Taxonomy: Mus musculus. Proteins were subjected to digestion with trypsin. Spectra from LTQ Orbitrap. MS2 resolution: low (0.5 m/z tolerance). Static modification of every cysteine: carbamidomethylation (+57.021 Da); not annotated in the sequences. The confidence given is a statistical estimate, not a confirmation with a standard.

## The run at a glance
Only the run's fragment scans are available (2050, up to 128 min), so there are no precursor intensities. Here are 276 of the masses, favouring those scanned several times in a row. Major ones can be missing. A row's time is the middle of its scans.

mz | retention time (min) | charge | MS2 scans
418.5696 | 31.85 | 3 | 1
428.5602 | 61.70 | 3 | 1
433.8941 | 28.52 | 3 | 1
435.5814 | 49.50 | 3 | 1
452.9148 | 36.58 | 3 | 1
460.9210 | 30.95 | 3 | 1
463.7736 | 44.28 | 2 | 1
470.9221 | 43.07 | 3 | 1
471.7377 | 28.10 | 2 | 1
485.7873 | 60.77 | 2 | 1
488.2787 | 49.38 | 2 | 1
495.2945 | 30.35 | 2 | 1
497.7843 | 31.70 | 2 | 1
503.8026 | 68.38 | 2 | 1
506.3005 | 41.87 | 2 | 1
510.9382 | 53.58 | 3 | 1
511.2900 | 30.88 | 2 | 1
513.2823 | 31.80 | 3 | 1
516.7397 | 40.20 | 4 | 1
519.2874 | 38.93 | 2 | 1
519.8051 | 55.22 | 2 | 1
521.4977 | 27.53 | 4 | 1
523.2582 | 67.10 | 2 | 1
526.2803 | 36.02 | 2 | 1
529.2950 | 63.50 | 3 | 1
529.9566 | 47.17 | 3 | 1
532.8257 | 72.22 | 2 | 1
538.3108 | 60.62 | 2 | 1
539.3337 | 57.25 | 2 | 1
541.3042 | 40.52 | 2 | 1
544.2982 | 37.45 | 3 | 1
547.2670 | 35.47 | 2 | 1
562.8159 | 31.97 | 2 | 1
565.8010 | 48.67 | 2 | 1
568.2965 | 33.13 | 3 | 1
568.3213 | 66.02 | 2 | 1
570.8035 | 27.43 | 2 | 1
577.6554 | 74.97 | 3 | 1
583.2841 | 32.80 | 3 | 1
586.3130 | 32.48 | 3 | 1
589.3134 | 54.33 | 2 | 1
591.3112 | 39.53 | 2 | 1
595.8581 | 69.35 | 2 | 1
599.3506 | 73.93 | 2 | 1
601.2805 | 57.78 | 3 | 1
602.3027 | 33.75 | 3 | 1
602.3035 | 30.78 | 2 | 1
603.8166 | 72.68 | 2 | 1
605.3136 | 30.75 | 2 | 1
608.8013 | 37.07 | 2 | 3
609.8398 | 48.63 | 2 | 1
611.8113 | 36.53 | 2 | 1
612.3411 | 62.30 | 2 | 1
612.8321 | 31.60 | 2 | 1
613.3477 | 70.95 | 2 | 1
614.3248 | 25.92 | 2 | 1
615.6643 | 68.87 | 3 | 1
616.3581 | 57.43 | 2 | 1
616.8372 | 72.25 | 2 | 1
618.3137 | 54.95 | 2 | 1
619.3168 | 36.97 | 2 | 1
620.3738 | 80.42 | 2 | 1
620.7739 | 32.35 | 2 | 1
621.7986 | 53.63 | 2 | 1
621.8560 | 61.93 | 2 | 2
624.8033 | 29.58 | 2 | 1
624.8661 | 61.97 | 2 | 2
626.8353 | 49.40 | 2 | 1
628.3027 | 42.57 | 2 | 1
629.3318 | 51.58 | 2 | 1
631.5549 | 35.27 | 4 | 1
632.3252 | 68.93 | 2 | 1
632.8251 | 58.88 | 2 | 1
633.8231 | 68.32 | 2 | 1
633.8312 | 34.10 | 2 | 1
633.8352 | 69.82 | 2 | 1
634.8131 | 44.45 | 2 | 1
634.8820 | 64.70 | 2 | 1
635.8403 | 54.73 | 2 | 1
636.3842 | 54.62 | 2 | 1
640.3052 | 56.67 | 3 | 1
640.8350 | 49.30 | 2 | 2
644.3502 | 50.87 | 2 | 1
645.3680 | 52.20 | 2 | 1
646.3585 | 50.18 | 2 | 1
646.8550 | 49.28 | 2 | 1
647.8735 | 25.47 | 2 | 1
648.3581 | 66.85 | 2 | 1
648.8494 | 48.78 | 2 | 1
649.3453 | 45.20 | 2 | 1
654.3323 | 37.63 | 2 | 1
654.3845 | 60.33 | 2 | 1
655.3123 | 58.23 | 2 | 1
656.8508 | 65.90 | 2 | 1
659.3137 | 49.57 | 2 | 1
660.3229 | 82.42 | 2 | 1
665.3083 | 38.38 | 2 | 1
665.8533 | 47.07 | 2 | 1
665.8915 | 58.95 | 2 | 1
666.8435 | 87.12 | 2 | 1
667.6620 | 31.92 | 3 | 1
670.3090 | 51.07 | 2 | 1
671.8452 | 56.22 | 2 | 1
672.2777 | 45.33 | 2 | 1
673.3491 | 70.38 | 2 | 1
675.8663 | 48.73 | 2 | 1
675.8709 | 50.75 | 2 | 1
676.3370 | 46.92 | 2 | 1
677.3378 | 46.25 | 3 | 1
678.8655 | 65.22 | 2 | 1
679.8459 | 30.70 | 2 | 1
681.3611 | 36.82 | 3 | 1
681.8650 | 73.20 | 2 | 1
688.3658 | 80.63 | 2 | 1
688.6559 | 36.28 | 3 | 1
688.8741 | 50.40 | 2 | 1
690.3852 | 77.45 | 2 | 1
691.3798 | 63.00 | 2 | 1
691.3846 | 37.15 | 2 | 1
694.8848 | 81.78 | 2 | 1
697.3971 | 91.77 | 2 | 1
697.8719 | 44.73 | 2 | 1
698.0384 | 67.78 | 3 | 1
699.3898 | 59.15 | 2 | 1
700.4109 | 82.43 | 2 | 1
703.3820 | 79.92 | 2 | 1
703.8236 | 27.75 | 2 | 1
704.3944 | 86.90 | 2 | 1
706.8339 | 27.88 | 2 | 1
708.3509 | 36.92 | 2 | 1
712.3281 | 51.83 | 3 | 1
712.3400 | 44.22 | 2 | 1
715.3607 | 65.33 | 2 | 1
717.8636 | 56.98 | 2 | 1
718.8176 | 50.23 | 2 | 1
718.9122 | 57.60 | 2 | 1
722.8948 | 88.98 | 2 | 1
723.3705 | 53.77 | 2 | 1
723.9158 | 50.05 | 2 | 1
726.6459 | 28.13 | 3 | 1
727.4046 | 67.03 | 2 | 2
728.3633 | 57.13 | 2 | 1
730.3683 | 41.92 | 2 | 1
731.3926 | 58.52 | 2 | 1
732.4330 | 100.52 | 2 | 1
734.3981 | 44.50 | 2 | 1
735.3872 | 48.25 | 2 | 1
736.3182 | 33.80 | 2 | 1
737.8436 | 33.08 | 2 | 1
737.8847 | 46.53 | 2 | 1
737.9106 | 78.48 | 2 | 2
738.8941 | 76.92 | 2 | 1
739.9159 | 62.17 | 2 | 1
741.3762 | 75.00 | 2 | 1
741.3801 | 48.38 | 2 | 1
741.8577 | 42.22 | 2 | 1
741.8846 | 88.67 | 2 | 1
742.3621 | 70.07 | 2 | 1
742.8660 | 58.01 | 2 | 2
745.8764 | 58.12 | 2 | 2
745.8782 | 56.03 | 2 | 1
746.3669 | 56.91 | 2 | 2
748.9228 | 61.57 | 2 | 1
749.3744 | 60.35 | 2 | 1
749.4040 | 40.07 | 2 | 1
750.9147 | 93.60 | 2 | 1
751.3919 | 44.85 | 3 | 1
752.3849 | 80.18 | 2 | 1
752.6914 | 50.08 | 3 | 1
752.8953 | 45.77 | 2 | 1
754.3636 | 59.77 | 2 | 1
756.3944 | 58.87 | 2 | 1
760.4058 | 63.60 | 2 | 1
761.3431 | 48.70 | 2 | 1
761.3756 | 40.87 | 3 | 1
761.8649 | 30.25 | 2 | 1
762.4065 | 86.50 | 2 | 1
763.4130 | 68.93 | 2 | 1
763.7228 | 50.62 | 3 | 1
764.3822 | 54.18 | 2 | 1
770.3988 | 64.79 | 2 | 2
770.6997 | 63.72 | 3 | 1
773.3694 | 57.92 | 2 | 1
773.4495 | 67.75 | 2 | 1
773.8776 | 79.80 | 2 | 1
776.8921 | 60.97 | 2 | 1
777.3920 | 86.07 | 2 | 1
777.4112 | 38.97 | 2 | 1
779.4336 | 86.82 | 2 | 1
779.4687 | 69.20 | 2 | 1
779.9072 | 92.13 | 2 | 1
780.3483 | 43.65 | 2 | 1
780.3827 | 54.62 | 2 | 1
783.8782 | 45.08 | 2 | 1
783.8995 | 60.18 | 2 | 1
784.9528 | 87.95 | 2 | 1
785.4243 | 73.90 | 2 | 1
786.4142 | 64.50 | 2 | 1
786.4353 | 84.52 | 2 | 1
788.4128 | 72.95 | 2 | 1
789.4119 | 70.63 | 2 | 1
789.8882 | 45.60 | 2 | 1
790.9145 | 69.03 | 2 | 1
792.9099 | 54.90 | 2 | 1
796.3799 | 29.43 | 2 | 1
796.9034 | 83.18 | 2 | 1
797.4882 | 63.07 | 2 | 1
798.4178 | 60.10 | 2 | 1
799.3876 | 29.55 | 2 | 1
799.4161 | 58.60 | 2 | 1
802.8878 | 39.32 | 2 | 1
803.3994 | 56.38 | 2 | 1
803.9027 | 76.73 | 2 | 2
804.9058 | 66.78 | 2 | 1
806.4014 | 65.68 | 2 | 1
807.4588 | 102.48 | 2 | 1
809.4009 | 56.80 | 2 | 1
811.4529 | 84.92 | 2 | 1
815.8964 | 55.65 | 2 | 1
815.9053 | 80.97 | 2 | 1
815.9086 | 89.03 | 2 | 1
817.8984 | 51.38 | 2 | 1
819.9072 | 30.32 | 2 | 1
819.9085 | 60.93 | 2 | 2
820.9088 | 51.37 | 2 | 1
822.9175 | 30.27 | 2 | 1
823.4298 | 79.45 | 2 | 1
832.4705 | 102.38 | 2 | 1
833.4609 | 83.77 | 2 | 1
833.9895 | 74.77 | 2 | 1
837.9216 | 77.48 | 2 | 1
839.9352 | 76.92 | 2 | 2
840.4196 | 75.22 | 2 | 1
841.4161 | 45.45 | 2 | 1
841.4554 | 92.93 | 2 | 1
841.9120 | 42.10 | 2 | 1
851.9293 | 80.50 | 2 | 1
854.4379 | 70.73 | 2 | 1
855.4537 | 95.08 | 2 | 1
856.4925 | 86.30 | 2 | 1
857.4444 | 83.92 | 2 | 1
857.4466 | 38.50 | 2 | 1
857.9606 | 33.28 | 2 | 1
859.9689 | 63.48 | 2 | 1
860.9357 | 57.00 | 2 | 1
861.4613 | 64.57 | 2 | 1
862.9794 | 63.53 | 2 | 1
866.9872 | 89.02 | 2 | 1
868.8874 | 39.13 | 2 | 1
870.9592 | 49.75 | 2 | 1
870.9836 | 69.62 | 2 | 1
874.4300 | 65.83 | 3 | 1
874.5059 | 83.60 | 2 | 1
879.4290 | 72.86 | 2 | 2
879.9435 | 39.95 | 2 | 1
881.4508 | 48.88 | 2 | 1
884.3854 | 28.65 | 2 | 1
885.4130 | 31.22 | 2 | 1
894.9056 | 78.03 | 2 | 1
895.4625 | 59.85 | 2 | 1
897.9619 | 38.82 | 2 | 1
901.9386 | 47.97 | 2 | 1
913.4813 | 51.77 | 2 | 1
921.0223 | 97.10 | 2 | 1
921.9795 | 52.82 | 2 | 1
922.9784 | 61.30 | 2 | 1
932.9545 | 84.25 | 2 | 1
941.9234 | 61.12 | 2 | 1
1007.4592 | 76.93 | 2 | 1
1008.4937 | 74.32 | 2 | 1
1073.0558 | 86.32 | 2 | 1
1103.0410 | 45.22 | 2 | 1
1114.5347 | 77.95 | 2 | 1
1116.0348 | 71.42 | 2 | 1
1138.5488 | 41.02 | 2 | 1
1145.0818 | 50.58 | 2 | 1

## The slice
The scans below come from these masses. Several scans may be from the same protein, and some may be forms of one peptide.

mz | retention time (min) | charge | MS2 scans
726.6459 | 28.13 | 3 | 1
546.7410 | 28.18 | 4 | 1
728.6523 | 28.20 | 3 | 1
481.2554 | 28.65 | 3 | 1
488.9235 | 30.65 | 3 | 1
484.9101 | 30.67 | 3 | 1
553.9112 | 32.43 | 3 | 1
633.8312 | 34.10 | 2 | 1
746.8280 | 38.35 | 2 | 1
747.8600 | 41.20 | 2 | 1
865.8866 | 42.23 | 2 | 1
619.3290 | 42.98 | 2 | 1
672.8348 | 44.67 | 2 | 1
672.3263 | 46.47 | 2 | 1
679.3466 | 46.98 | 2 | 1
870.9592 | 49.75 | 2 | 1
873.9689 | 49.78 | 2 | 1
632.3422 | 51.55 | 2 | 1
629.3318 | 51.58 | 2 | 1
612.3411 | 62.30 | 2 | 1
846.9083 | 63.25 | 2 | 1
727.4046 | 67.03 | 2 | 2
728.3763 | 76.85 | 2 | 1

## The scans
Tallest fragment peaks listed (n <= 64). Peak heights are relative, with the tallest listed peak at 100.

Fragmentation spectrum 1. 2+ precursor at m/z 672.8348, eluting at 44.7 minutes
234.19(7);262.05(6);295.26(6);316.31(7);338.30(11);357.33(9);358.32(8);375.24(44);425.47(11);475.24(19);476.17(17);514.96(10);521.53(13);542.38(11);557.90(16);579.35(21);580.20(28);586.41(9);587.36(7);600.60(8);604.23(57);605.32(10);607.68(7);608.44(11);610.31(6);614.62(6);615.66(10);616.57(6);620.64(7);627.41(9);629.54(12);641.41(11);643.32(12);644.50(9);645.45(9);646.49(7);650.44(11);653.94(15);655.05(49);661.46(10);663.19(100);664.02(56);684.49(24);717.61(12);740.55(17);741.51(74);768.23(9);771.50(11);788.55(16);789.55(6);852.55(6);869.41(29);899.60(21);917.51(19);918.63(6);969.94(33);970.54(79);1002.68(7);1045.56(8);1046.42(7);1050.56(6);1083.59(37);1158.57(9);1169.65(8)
Proposed peptides:
1) NFITQGPYENR[+6.0201] (confidence 99%)
Source protein: V-type proton ATPase subunit B, brain isoform (Atp6v1b2, P62814) (or a close relative)
Peaks accounted for: 234.19 = a2, 262.05 = b2, 295.26 = y2, 357.33 = b3-H2O, 375.24 = b3, 542.38 = y9++, 586.41 = b5-H2O, 604.23 = b5, 605.32 = b5 iso1, 643.32 = b6-H2O, 661.46 = b6, 684.49 = y5, 740.55 = b7-H2O, 741.51 = y6, 852.55 = y7-NH3, 869.41 = y7, 970.54 = y8, 1050.56 = b9, 1083.59 = y9

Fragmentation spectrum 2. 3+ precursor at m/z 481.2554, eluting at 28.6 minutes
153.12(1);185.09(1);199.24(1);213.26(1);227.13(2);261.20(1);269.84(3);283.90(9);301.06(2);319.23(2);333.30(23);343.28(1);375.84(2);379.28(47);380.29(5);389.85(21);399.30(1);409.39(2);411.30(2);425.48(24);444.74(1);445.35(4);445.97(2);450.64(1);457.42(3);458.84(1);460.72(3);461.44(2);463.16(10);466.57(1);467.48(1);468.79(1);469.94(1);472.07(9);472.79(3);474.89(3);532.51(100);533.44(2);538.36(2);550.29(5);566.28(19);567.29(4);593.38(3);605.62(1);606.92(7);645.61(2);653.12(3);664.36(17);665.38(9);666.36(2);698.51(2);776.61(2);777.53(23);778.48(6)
Proposed peptides:
1) HYQHVLAVDPEK[+6.0201] (confidence 99%)
Source protein: Amyloid beta precursor like protein 2 (Aplp2, Q06335)
Peaks accounted for: 283.90 = b4++ or b7+++, 301.06 = b2, 379.28 = y3, 425.48 = b7++, 474.89 = b8++, 532.51 = b9++, 566.28 = b4, 567.29 = b4 iso1, 593.38 = y5, 645.61 = b11++, 653.12 = y11++, 664.36 = y6, 777.53 = y7, 778.48 = b6

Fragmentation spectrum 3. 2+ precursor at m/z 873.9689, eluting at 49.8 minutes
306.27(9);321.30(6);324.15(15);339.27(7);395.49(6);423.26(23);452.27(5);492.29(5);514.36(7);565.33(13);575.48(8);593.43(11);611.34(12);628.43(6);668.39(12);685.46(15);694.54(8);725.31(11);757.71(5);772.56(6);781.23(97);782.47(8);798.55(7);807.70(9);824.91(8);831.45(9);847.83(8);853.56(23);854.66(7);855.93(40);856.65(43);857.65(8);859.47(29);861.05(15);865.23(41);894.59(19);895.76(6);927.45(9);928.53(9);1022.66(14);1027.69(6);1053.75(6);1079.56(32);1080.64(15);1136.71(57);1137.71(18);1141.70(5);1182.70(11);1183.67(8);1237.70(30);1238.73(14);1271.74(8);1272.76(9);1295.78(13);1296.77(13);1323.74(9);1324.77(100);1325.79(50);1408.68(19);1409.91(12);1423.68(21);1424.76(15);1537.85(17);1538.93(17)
Proposed peptides:
1) VSHVSTGGGASLELLEGK[+6.0201] (confidence 99%)
Source protein: Phosphoglycerate kinase 1 (Pgk1, P09411) (or a close relative)
Peaks accounted for: 306.27 = b3-H2O, 321.30 = y3-H2O, 324.15 = b3, 339.27 = y3, 423.26 = b4, 452.27 = y4, 492.29 = b5-H2O, 565.33 = y5, 593.43 = b6-H2O, 611.34 = b6, 668.39 = b7, 694.54 = y6, 725.31 = b8, 781.23 = y16++, 807.70 = y7, 853.56 = b10, 854.66 = b10 iso1, 865.23 = precursor-H2O++, 894.59 = y8, 895.76 = y8 iso1, 1022.66 = y10, 1053.75 = b12, 1079.56 = y11, 1080.64 = y11 iso1, 1136.71 = y12, 1137.71 = y12 iso1, 1182.70 = b13, 1183.67 = b13 iso1, 1237.70 = y13, 1238.73 = y13 iso1, 1295.78 = b14, 1296.77 = b14 iso1, 1324.77 = y14, 1325.79 = y14 iso1, 1408.68 = b15, 1423.68 = y15, 1424.76 = y15 iso1, 1537.85 = b16, 1538.93 = b16 iso1

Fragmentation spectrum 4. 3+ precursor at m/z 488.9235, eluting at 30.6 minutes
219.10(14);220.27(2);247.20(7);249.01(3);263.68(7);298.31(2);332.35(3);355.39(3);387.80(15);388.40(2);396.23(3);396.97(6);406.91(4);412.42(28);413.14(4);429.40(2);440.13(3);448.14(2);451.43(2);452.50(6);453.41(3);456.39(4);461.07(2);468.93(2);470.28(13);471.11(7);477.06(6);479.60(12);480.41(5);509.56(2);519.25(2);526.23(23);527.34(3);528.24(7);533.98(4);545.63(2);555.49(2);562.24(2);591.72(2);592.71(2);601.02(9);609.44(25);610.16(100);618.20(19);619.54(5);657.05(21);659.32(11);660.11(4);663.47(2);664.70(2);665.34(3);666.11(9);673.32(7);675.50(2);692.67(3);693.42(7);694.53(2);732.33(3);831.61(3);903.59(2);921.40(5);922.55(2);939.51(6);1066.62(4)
Proposed peptides:
1) FVYK[+6.0201]EEHPFEK[+6.0201] (confidence 99%)
Source protein: Gamma-aminobutyric acid receptor-associated protein (Gabarap, Q9DCD6)
Peaks accounted for: 219.10 = a2, 247.20 = b2, 332.35 = y5++, 387.80 = y6-H2O++, 470.28 = b7++, 526.23 = y4, 528.24 = y8++, 601.02 = y9-H2O++, 610.16 = y9++, 657.05 = b10++, 659.32 = y10++, 673.32 = b5, 939.51 = b7

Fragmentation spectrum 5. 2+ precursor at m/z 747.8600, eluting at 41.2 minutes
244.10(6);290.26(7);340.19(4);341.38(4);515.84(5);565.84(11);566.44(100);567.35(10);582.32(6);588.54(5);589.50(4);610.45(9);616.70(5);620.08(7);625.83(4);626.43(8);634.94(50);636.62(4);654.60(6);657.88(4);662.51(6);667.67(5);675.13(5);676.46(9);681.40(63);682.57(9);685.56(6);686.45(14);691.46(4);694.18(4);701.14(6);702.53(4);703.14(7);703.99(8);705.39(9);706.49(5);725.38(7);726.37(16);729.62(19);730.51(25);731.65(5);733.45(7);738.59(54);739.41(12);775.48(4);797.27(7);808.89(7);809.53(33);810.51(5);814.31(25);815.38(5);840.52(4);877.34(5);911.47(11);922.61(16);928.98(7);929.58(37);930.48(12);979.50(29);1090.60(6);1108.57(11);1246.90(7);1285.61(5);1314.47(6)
Proposed peptides:
1) LLCEGLQDPQCR[+6.0201] (confidence 99%)
Source protein: Ribonuclease inhibitor (Rnh1, Q91VI7)
Peaks accounted for: 341.38 = y2, 566.44 = y4, 567.35 = y4 iso1, 634.94 = y10++, 681.40 = y5, 682.57 = y5 iso1, 686.45 = b6, 691.46 = y11++, 738.59 = precursor-H2O++, 809.53 = y6, 810.51 = y6 iso1, 814.31 = b7, 815.38 = b7 iso1, 911.47 = b8-H2O, 922.61 = y7, 929.58 = b8, 930.48 = b8 iso1, 979.50 = y8, 1090.60 = y9-H2O, 1108.57 = y9, 1314.47 = b11

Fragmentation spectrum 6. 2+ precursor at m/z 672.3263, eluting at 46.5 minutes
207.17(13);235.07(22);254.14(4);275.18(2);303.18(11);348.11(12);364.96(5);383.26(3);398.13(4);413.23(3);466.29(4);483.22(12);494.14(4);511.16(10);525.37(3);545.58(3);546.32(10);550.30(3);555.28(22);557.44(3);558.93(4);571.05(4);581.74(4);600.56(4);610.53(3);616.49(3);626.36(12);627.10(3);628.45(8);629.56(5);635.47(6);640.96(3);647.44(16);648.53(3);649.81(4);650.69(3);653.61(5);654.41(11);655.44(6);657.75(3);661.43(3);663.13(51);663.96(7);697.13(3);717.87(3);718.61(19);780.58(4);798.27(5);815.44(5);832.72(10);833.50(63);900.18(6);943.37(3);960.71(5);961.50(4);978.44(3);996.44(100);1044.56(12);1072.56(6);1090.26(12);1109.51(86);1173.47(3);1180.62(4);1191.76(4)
Proposed peptides:
1) YALYDATYETK[+6.0201] (confidence 99%)
Source protein: Cofilin-1 (Cfl1, P18760) (or a close relative)
Peaks accounted for: 207.17 = a2, 235.07 = b2, 254.14 = y2, 348.11 = b3, 383.26 = y3, 483.22 = a4, 511.16 = b4, 546.32 = y4, 555.28 = y9++, 626.36 = b5, 647.44 = y5, 648.53 = y5 iso1, 663.13 = precursor-H2O++, 718.61 = y6, 798.27 = b7, 815.44 = y7-H2O, 833.50 = y7, 943.37 = b8-H2O, 978.44 = y8-H2O, 996.44 = y8, 1072.56 = b9-H2O, 1090.26 = b9, 1109.51 = y9, 1173.47 = b10-H2O, 1180.62 = y10

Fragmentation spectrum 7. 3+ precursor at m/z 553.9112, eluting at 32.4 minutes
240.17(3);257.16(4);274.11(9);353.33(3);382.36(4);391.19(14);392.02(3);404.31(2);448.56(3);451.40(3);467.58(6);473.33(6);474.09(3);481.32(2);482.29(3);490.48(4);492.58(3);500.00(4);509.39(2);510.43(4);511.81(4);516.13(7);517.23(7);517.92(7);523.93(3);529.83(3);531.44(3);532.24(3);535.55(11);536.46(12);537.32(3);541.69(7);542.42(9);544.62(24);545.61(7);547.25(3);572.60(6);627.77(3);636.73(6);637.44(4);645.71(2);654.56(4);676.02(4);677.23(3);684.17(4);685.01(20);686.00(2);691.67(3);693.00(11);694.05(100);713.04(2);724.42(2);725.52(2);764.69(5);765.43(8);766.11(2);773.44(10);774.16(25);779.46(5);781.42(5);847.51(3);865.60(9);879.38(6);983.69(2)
Proposed peptides:
1) LCNECSDGSFHLSK[+6.0201] (confidence 99%)
Source protein: Basement membrane-specific heparan sulfate proteoglycan core protein (Hspg2, Q05793)
Peaks accounted for: 240.17 = y2, 274.11 = b2, 353.33 = y3, 391.19 = y7++, 473.33 = y4-NH3, 517.23 = b4, 637.44 = y5, 685.01 = y12-H2O++, 694.05 = y12++, 724.42 = y6, 774.16 = y13++, 781.42 = y7, 879.38 = b7

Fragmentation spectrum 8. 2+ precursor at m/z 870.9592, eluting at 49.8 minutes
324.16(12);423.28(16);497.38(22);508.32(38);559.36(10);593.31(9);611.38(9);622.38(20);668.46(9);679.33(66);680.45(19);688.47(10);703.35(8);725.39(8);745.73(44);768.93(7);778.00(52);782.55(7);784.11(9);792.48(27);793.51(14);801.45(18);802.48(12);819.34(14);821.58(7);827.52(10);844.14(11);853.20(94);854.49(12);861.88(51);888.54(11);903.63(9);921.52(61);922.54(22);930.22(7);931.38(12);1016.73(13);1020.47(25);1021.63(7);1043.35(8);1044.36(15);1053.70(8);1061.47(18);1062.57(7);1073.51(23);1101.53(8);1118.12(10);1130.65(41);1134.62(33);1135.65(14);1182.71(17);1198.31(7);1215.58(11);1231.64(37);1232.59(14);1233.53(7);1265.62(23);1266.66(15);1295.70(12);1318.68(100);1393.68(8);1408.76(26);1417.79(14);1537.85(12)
Relative to scan 3, this peptide measures about 6.02 Da lighter. Recurring here: scan 3's b6, b7, b8, b12, b13, b14, b15 and b16. Moved by the same mass: scan 3's y5 to 559.36, y6 to 688.47, y7 to 801.45, y8 to 888.54, y11 to 1073.51.
Proposed peptides:
1) VSHVSTGGGASLELLEGK (confidence 99%)
Source protein: Phosphoglycerate kinase 1 (Pgk1, P09411) (or a close relative)
Peaks accounted for: 324.16 = b3, 423.28 = b4, 559.36 = y5, 593.31 = b6-H2O, 611.38 = b6, 668.46 = b7, 688.47 = y6, 725.39 = b8, 768.93 = y16-H2O++, 778.00 = y16++, 782.55 = b9, 801.45 = y7, 821.58 = y17++, 861.88 = precursor-H2O++, 888.54 = y8, 1053.70 = b12, 1073.51 = y11, 1130.65 = y12, 1182.71 = b13, 1231.64 = y13, 1232.59 = y13 iso1, 1295.70 = b14, 1318.68 = y14, 1408.76 = b15, 1417.79 = y15, 1537.85 = b16

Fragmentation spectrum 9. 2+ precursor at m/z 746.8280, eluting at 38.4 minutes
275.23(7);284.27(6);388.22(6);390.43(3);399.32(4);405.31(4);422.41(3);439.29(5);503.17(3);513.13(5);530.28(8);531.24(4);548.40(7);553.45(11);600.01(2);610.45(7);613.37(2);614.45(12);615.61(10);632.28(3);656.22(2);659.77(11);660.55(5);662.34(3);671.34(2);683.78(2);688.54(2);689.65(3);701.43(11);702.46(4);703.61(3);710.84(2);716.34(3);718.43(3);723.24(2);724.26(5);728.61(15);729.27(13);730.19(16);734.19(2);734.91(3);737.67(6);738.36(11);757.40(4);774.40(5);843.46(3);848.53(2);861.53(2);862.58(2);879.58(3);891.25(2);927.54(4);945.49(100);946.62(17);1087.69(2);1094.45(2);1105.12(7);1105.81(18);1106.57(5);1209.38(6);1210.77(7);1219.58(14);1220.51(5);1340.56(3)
Proposed peptides:
1) SSVNCPFSSQDMK[+6.0201] (confidence 99%)
Source protein: ATP-dependent RNA helicase A (Dhx9, O70133)
Peaks accounted for: 284.27 = y2, 388.22 = b4, 399.32 = y3, 530.28 = b5-H2O, 548.40 = b5, 553.45 = y9++, 610.45 = y10++, 614.45 = y5, 659.77 = y11++, 701.43 = y6, 702.46 = y6 iso1, 774.40 = b7-H2O, 848.53 = y7, 861.53 = b8-H2O, 879.58 = b8, 927.54 = y8-H2O, 945.49 = y8, 946.62 = y8 iso1, 1094.45 = b10, 1105.81 = y9, 1209.38 = b11, 1219.58 = y10, 1220.51 = y10 iso1, 1340.56 = b12

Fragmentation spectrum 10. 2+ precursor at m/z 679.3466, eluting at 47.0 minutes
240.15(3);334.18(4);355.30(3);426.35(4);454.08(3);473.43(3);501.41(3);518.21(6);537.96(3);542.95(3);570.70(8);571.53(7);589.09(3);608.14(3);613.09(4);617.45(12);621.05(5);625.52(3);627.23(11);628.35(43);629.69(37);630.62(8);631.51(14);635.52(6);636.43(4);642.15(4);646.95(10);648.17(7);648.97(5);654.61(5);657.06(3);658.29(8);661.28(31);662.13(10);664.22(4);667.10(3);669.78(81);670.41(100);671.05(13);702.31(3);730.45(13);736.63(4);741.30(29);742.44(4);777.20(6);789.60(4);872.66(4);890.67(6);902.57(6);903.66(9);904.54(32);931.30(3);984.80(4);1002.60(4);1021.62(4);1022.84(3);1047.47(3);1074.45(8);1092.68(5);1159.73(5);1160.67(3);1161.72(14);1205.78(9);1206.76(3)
Proposed peptides:
1) VPSGLYLGTCER[+6.0201] (confidence 99%)
Source protein: Basement membrane-specific heparan sulfate proteoglycan core protein (Hspg2, Q05793)
Peaks accounted for: 426.35 = a5, 537.96 = y9++, 617.45 = b6, 628.35 = y5, 629.69 = y11++, 670.41 = precursor-H2O++, 730.45 = b7, 741.30 = y6, 742.44 = y6 iso1, 904.54 = y7, 1074.45 = y9, 1159.73 = b11-H2O, 1160.67 = b11-H2O iso1, 1161.72 = y10

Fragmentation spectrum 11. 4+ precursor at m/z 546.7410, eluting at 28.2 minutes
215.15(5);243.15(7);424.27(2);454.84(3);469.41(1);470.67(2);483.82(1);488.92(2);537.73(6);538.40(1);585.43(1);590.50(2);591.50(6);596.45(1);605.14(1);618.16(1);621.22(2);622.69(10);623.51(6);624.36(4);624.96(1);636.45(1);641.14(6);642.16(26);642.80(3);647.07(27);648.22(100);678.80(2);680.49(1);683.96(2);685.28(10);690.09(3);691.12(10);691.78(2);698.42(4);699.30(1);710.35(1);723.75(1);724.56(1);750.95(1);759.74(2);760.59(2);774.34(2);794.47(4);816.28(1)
Proposed peptides:
1) LEAVSHTSDMHCGYGDSPSK[+6.0201] (confidence 99%)
Source protein: Adenylyl cyclase-associated protein 1 (Cap1, P40124)
Peaks accounted for: 215.15 = a2, 243.15 = b2, 424.27 = y4, 591.50 = y16+++, 622.69 = y11++, 642.16 = y18-H2O+++, 648.22 = y18+++, 685.28 = b12++ or y19-H2O+++, 691.12 = y19+++

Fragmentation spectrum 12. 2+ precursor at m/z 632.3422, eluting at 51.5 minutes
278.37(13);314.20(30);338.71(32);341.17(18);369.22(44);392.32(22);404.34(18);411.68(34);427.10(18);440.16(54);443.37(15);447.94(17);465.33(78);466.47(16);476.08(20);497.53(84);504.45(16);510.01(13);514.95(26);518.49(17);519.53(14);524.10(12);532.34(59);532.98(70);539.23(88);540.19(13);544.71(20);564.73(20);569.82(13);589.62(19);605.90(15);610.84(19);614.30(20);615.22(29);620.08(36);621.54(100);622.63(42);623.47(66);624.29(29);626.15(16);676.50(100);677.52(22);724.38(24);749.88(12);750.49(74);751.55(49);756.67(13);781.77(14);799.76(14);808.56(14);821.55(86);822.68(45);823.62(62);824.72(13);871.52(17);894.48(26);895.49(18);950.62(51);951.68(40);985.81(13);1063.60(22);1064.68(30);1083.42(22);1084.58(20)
Proposed peptides:
1) SILEAEGVFHR[+6.0201] (confidence 99%)
Source protein: CD109 antigen (Cd109, Q8R422)
Peaks accounted for: 314.20 = b3, 443.37 = b4, 465.33 = y3, 466.47 = y3 iso1, 476.08 = y8++, 532.34 = y9++, 621.54 = y5, 622.63 = y5 iso1, 623.47 = precursor-H2O++, 750.49 = y6, 821.55 = y7, 822.68 = y7 iso1, 950.62 = y8, 1063.60 = y9

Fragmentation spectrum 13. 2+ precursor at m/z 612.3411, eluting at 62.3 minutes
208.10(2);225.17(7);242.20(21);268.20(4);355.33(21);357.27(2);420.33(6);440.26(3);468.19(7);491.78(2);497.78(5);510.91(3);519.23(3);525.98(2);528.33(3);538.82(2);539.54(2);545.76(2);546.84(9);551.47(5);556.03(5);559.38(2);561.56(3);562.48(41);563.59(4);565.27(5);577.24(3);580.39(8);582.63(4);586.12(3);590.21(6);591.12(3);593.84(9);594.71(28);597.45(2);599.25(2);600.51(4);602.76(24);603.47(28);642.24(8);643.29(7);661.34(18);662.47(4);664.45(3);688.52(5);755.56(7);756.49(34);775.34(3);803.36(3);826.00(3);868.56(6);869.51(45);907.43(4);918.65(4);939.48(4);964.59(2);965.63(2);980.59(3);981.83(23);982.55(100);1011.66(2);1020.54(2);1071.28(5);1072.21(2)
Proposed peptides:
1) IQLINNM[+15.9949]LDK[+6.0201] (confidence 99%)
Source protein: Phosphoglycerate kinase 1 (Pgk1, P09411)
Peaks accounted for: 225.17 = b2-NH3, 242.20 = b2, 268.20 = y2, 355.33 = b3, 528.33 = y4, 546.84 = y9-H2O++, 603.47 = precursor-H2O++, 642.24 = y5, 756.49 = y6, 869.51 = y7, 939.48 = b8-NH3, 964.59 = y8-H2O, 982.55 = y8

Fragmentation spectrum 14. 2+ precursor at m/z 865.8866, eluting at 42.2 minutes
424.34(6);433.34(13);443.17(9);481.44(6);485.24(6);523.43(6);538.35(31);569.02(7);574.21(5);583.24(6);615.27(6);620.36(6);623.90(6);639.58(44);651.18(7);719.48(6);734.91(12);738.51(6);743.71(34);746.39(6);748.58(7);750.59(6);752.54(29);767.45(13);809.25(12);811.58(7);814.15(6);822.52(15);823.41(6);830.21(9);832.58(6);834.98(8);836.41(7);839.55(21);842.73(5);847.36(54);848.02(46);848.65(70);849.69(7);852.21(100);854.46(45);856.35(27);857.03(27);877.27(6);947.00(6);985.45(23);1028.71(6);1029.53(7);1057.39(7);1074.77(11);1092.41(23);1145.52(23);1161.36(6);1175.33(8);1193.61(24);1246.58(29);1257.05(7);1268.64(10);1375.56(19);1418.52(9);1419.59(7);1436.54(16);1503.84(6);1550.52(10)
Proposed peptides:
1) NIQETCMSQTGWNR[+6.0201] (confidence 99%)
Source protein: Glucose-6-phosphate 1-dehydrogenase X (G6pdx, Q00612)
Peaks accounted for: 481.44 = y3, 485.24 = b4, 538.35 = y4, 623.90 = y10++, 746.39 = b6, 752.54 = y12++, 767.45 = y6, 809.25 = y13++, 836.41 = y7-H2O, 854.46 = y7, 857.03 = precursor-H2O++, 877.27 = b7, 985.45 = y8, 1092.41 = b9, 1145.52 = y9, 1193.61 = b10, 1246.58 = y10, 1375.56 = y11, 1418.52 = b12-H2O, 1436.54 = b12, 1550.52 = b13

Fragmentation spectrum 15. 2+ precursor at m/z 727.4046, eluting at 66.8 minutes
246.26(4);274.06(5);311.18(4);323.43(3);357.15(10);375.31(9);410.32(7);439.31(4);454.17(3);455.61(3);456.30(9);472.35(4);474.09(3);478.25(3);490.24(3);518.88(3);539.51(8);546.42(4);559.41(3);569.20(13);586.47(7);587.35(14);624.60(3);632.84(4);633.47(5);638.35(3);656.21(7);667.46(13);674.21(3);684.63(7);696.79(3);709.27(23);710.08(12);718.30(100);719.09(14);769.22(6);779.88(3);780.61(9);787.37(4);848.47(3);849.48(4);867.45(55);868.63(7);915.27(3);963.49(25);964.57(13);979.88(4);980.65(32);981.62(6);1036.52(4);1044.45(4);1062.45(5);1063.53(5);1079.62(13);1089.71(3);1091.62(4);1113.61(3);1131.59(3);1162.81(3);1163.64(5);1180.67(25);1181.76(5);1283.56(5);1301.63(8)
Proposed peptides:
1) CLTVLSLQESGLK[+6.0201] (confidence 99%)
Source protein: Filamin-B (Flnb, Q80X90)
Peaks accounted for: 246.26 = a2, 274.06 = b2, 323.43 = y3, 357.15 = b3-H2O, 375.31 = b3, 410.32 = y4, 456.30 = b4-H2O, 474.09 = b4, 539.51 = y5, 559.41 = a5, 569.20 = b5-H2O, 587.35 = b5, 667.46 = y6, 674.21 = b6, 718.30 = precursor-H2O++, 780.61 = y7, 787.37 = b7, 849.48 = y8-H2O, 867.45 = y8, 868.63 = y8 iso1, 963.49 = y9-NH3, 964.57 = y9-NH3 iso1, 980.65 = y9, 981.62 = y9 iso1, 1044.45 = b9, 1079.62 = y10, 1113.61 = b10-H2O, 1131.59 = b10, 1162.81 = y11-H2O, 1163.64 = y11-NH3, 1180.67 = y11, 1181.76 = y11 iso1, 1283.56 = b12-H2O, 1301.63 = b12

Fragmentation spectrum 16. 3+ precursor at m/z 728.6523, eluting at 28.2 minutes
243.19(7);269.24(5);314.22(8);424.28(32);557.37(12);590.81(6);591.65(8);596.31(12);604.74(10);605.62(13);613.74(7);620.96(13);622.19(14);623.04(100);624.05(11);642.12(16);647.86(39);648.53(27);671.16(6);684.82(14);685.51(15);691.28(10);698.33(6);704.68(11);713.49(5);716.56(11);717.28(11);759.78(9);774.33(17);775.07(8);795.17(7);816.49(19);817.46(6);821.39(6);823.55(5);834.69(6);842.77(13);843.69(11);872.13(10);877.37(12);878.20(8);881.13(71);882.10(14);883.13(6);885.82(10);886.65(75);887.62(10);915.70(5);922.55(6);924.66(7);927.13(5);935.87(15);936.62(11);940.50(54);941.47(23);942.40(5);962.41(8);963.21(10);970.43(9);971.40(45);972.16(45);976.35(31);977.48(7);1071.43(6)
Same neutral mass as scan 11, in a different charge state and at about the same time. Shared peaks include scan 11's b2, y4, y11++ and y19+++.
Proposed peptides:
1) LEAVSHTSDMHCGYGDSPSK[+6.0201] (confidence 99%)
Source protein: Adenylyl cyclase-associated protein 1 (Cap1, P40124)
Peaks accounted for: 243.19 = b2, 314.22 = b3, 424.28 = y4, 557.37 = y10++, 596.31 = y6, 604.74 = b11++, 613.74 = y11-H2O++, 623.04 = y11++, 684.82 = b12++, 691.28 = y19+++, 713.49 = b13++, 774.33 = y14++, 816.49 = y8, 817.46 = y8 iso1, 823.55 = b15++, 842.77 = y15++, 877.37 = y16-H2O++, 881.13 = b16++, 886.65 = y16++, 922.55 = b9-H2O, 924.66 = b17++, 935.87 = y17++, 940.50 = b9, 941.47 = b9 iso1, 962.41 = y18-H2O++, 971.40 = y18++, 976.35 = y9, 977.48 = y9 iso1, 1071.43 = b10

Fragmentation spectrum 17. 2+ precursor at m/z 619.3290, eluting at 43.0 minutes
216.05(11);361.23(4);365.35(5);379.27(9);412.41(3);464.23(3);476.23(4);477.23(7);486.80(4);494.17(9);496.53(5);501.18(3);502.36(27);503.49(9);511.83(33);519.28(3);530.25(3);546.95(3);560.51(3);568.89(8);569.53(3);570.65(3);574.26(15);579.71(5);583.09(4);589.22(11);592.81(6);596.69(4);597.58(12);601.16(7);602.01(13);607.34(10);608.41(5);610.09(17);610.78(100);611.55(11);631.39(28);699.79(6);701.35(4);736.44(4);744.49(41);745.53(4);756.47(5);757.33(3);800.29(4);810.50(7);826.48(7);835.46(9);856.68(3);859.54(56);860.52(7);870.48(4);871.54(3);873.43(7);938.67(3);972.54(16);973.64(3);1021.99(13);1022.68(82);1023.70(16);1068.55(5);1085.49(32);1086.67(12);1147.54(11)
Proposed peptides:
1) TNYDIEHVIK[+6.0201] (confidence 99%)
Source protein: Annexin A6 (Anxa6, P14824)
Peaks accounted for: 216.05 = b2, 361.23 = b3-H2O, 365.35 = y3, 379.27 = b3, 476.23 = b4-H2O, 477.23 = b4-NH3, 494.17 = b4, 502.36 = y4, 503.49 = y4 iso1, 511.83 = y8++, 568.89 = y9++, 589.22 = b5-H2O, 607.34 = b5, 608.41 = b5 iso1, 610.78 = precursor-H2O++, 631.39 = y5, 736.44 = b6, 744.49 = y6, 745.53 = y6 iso1, 859.54 = y7, 860.52 = y7 iso1, 873.43 = b7, 972.54 = b8, 973.64 = b8 iso1, 1022.68 = y8, 1023.70 = y8 iso1, 1068.55 = b9-NH3, 1085.49 = b9, 1086.67 = b9 iso1

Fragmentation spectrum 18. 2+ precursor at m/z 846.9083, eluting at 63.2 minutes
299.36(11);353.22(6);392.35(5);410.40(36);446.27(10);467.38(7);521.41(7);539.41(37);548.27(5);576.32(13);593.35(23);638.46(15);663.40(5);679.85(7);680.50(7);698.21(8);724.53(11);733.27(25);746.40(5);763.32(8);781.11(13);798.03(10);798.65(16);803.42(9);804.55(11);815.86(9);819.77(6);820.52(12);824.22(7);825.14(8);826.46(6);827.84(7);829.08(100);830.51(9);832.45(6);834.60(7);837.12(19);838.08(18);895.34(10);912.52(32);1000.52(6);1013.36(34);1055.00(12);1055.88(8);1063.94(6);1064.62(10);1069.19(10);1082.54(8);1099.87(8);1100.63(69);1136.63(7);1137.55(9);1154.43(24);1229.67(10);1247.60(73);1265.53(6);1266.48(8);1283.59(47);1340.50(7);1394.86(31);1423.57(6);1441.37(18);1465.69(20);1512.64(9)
Proposed peptides:
1) NIAFFSTNCVEGTAR[+6.0201] (confidence 99%)
Source protein: Sodium/potassium-transporting ATPase subunit alpha-1 (Atp1a1, Q8VDN2)
Peaks accounted for: 299.36 = b3, 353.22 = y3, 392.35 = y4-H2O, 410.40 = y4, 446.27 = b4, 521.41 = y5-H2O, 539.41 = y5, 576.32 = b5-NH3, 593.35 = b5, 638.46 = y6, 663.40 = b6-NH3, 680.50 = b6, 698.21 = y12++, 724.53 = y13-H2O++, 733.27 = y13++, 763.32 = b7-H2O, 798.65 = y7, 895.34 = b8, 912.52 = y8, 1013.36 = y9, 1082.54 = y10-H2O, 1100.63 = y10, 1136.63 = b10-H2O, 1137.55 = b10-NH3, 1154.43 = b10, 1229.67 = y11-H2O, 1247.60 = y11, 1265.53 = b11-H2O, 1266.48 = b11-NH3, 1283.59 = b11, 1340.50 = b12, 1394.86 = y12, 1423.57 = b13-H2O, 1465.69 = y13, 1512.64 = b14

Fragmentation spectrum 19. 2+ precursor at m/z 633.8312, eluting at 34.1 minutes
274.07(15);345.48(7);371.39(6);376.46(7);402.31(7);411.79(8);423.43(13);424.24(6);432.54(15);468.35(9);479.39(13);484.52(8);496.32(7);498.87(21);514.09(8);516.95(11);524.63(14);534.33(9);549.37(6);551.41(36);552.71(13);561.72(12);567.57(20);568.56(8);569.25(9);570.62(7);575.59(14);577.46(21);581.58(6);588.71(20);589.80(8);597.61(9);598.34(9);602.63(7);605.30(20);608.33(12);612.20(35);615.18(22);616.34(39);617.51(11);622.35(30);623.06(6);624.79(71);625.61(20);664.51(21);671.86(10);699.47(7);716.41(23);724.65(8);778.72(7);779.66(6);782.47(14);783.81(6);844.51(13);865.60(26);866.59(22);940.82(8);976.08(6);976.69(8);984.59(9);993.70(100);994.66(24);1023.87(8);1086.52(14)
Proposed peptides:
1) ICQSNLQLER[+6.0201] (confidence 99%)
Source protein: Integrin alpha-7 (Itga7, Q61738)
Peaks accounted for: 274.07 = b2, 402.31 = b3, 423.43 = y3, 534.33 = y4-NH3, 551.41 = y4, 577.46 = y9++, 624.79 = precursor-H2O++, 664.51 = y5, 699.47 = b6-NH3, 716.41 = b6, 778.72 = y6, 844.51 = b7, 865.60 = y7, 976.69 = y8-NH3, 993.70 = y8, 994.66 = y8 iso1, 1086.52 = b9

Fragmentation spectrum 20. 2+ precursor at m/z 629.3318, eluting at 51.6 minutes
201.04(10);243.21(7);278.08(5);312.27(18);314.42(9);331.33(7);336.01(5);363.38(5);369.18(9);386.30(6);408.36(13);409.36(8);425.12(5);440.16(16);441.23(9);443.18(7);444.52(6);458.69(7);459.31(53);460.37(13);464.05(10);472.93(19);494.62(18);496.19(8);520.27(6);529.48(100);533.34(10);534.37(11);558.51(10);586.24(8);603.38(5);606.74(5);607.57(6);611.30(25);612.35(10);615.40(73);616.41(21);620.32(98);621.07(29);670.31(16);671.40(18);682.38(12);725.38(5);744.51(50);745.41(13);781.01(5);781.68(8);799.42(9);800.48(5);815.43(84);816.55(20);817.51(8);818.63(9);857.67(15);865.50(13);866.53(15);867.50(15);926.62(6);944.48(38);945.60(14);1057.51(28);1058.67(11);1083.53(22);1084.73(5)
Compared with scan 12, this peptide measures about 6.02 Da lighter. Recurring here: scan 12's b4. Shifted by that mass: scan 12's y3 to 459.31, y5 to 615.40, y6 to 744.51, y7 to 815.43, y8 to 944.48.
Proposed peptides:
1) SILEAEGVFHR (confidence 99%)
Source protein: CD109 antigen (Cd109, Q8R422)
Peaks accounted for: 201.04 = b2, 312.27 = y2, 408.36 = y7++, 443.18 = b4, 459.31 = y3, 460.37 = y3 iso1, 472.93 = y8++, 496.19 = b5-H2O, 520.27 = y9-H2O++, 529.48 = y9++, 615.40 = y5, 616.41 = y5 iso1, 620.32 = precursor-H2O++, 682.38 = b7-H2O, 744.51 = y6, 745.41 = y6 iso1, 799.42 = b8, 800.48 = b8 iso1, 815.43 = y7, 816.55 = y7 iso1, 926.62 = y8-H2O, 944.48 = y8, 945.60 = y8 iso1, 1057.51 = y9, 1058.67 = y9 iso1, 1083.53 = b10, 1084.73 = b10 iso1

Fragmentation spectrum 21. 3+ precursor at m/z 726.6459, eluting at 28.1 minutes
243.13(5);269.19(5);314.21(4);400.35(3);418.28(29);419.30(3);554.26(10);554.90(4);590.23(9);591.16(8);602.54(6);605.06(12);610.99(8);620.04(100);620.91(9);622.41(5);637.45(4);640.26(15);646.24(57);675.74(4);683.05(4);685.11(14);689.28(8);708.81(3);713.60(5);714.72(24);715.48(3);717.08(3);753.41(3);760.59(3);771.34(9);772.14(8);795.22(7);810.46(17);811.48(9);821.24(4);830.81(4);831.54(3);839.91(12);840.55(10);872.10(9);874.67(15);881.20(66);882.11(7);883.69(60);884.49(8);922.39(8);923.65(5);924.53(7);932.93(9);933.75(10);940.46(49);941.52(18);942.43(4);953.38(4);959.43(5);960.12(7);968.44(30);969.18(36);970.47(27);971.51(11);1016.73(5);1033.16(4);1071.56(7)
Against scan 11, this peptide measures about 6.02 Da lighter. Recurring here: scan 11's b2. Shifted by that mass, divided by the ion's charge: scan 11's y4 to 418.28, y11++ to 620.04, y18+++ to 646.24, y19+++ to 689.28.
Proposed peptides:
1) LEAVSHTSDMHCGYGDSPSK (confidence 99%)
Source protein: Adenylyl cyclase-associated protein 1 (Cap1, P40124)
Peaks accounted for: 243.13 = b2, 400.35 = y4-H2O, 418.28 = y4, 419.30 = y4 iso1, 554.26 = y10++, 590.23 = y6, 605.06 = b11++, 620.04 = y11++, 637.45 = b6, 646.24 = y18+++, 685.11 = b12++, 689.28 = y19+++, 713.60 = b13++, 753.41 = y7, 771.34 = y14++, 810.46 = y8, 811.48 = y8 iso1, 839.91 = y15++, 872.10 = b16-H2O++, 881.20 = b16++, 883.69 = y16++, 922.39 = b9-H2O, 932.93 = y17++, 940.46 = b9, 941.52 = b9 iso1, 953.38 = y9-NH3, 968.44 = y18++, 970.47 = y9, 971.51 = y9 iso1, 1016.73 = b19++, 1033.16 = y19++, 1071.56 = b10

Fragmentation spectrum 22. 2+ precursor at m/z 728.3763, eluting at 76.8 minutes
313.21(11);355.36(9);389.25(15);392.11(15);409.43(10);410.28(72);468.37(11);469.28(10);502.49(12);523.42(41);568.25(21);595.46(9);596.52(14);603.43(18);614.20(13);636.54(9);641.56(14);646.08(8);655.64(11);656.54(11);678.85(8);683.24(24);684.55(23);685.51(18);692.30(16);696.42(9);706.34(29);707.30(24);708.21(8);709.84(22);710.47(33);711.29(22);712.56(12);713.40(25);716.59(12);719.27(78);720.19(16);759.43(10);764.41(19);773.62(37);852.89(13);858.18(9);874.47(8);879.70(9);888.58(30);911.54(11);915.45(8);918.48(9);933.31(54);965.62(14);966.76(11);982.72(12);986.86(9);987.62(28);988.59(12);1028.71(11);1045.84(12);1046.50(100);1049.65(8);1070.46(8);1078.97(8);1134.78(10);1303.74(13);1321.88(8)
Proposed peptides:
1) VADGMAFGALLPCK[+6.0201] (confidence 99%)
Source protein: Poly [ADP-ribose] polymerase 1 (Parp1, P11103)
Peaks accounted for: 313.21 = y2, 392.11 = y3-H2O, 410.28 = y3, 523.42 = y4, 636.54 = y5, 678.85 = y13++, 692.30 = b7, 719.27 = precursor-H2O++, 764.41 = y7, 911.54 = y8, 915.45 = b10-H2O, 933.31 = b10, 982.72 = y9, 1046.50 = b11, 1303.74 = b13

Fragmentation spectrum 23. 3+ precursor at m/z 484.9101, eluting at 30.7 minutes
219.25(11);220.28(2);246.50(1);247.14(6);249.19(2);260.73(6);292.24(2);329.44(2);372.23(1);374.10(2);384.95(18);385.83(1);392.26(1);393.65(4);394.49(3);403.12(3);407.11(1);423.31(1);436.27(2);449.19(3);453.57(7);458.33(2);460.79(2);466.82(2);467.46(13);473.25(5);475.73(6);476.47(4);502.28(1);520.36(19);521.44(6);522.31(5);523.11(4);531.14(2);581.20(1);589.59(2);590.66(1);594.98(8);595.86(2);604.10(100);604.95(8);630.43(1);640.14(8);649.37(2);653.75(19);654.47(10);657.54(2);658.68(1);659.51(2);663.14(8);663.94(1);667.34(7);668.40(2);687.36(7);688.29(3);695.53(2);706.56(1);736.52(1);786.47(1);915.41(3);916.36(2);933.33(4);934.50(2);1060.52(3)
Proposed peptides:
1) FVYKEEHPFEK (confidence 99%)
Source protein: Gamma-aminobutyric acid receptor-associated protein (Gabarap, Q9DCD6)
Peaks accounted for: 219.25 = a2, 247.14 = b2, 384.95 = y6-H2O++, 393.65 = y6++, 467.46 = b7++, 520.36 = y4, 521.44 = y4 iso1, 604.10 = y9++, 653.75 = b10++ or y10++, 667.34 = b5, 668.40 = b5 iso1, 933.33 = b7, 934.50 = b7 iso1

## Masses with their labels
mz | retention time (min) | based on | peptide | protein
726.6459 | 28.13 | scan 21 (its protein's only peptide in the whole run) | LEAVSHTSDMHCGYGDSPSK | Cap1 (rests on one peptide)
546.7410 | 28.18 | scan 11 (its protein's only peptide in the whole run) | LEAVSHTSDMHCGYGDSPSK[+6.0201] | Cap1 (rests on one peptide)
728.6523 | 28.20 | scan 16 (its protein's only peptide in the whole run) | LEAVSHTSDMHCGYGDSPSK[+6.0201] | Cap1 (rests on one peptide)
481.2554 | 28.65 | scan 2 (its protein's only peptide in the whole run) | HYQHVLAVDPEK[+6.0201] | Aplp2 (rests on one peptide)
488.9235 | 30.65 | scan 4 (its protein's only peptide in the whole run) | FVYK[+6.0201]EEHPFEK[+6.0201] | Gabarap (rests on one peptide)
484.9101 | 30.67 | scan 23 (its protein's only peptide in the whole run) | FVYKEEHPFEK | Gabarap (rests on one peptide)
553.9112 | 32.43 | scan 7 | LCNECSDGSFHLSK[+6.0201] | Hspg2
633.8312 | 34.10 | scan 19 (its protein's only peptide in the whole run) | ICQSNLQLER[+6.0201] | Itga7 (rests on one peptide)
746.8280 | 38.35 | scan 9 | SSVNCPFSSQDMK[+6.0201] | Dhx9
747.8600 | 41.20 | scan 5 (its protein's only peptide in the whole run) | LLCEGLQDPQCR[+6.0201] | Rnh1 (rests on one peptide)
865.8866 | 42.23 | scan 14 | NIQETCMSQTGWNR[+6.0201] | G6pdx
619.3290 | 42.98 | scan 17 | TNYDIEHVIK[+6.0201] | Anxa6
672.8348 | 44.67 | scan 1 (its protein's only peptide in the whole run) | NFITQGPYENR[+6.0201] | Atp6v1b2 (or a close relative) (rests on one peptide)
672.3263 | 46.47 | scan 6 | YALYDATYETK[+6.0201] | Cfl1 (or a close relative)
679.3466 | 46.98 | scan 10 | VPSGLYLGTCER[+6.0201] | Hspg2
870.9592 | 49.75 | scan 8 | VSHVSTGGGASLELLEGK | Pgk1 (or a close relative)
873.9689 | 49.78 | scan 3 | VSHVSTGGGASLELLEGK[+6.0201] | Pgk1 (or a close relative)
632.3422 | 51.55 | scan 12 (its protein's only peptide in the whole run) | SILEAEGVFHR[+6.0201] | Cd109 (rests on one peptide)
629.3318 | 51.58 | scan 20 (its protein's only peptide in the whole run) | SILEAEGVFHR | Cd109 (rests on one peptide)
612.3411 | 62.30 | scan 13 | IQLINNM[+15.9949]LDK[+6.0201] | Pgk1
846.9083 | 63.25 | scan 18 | NIAFFSTNCVEGTAR[+6.0201] | Atp1a1
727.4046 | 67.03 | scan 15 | CLTVLSLQESGLK[+6.0201] | Flnb
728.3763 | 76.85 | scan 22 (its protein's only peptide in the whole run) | VADGMAFGALLPCK[+6.0201] | Parp1 (rests on one peptide)

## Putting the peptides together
- Scans 3, 8 and 13: 2 peptides of Phosphoglycerate kinase 1 (Pgk1, P09411). These scans cover residues 221-230 and 389-406 of its 417 residues. 1 of the peptides could also come from a close relative.
- Scans 7 and 10: 2 peptides of Basement membrane-specific heparan sulfate proteoglycan core protein (Hspg2, Q05793). These scans cover residues 902-915 and 1147-1158 of its 3707 residues.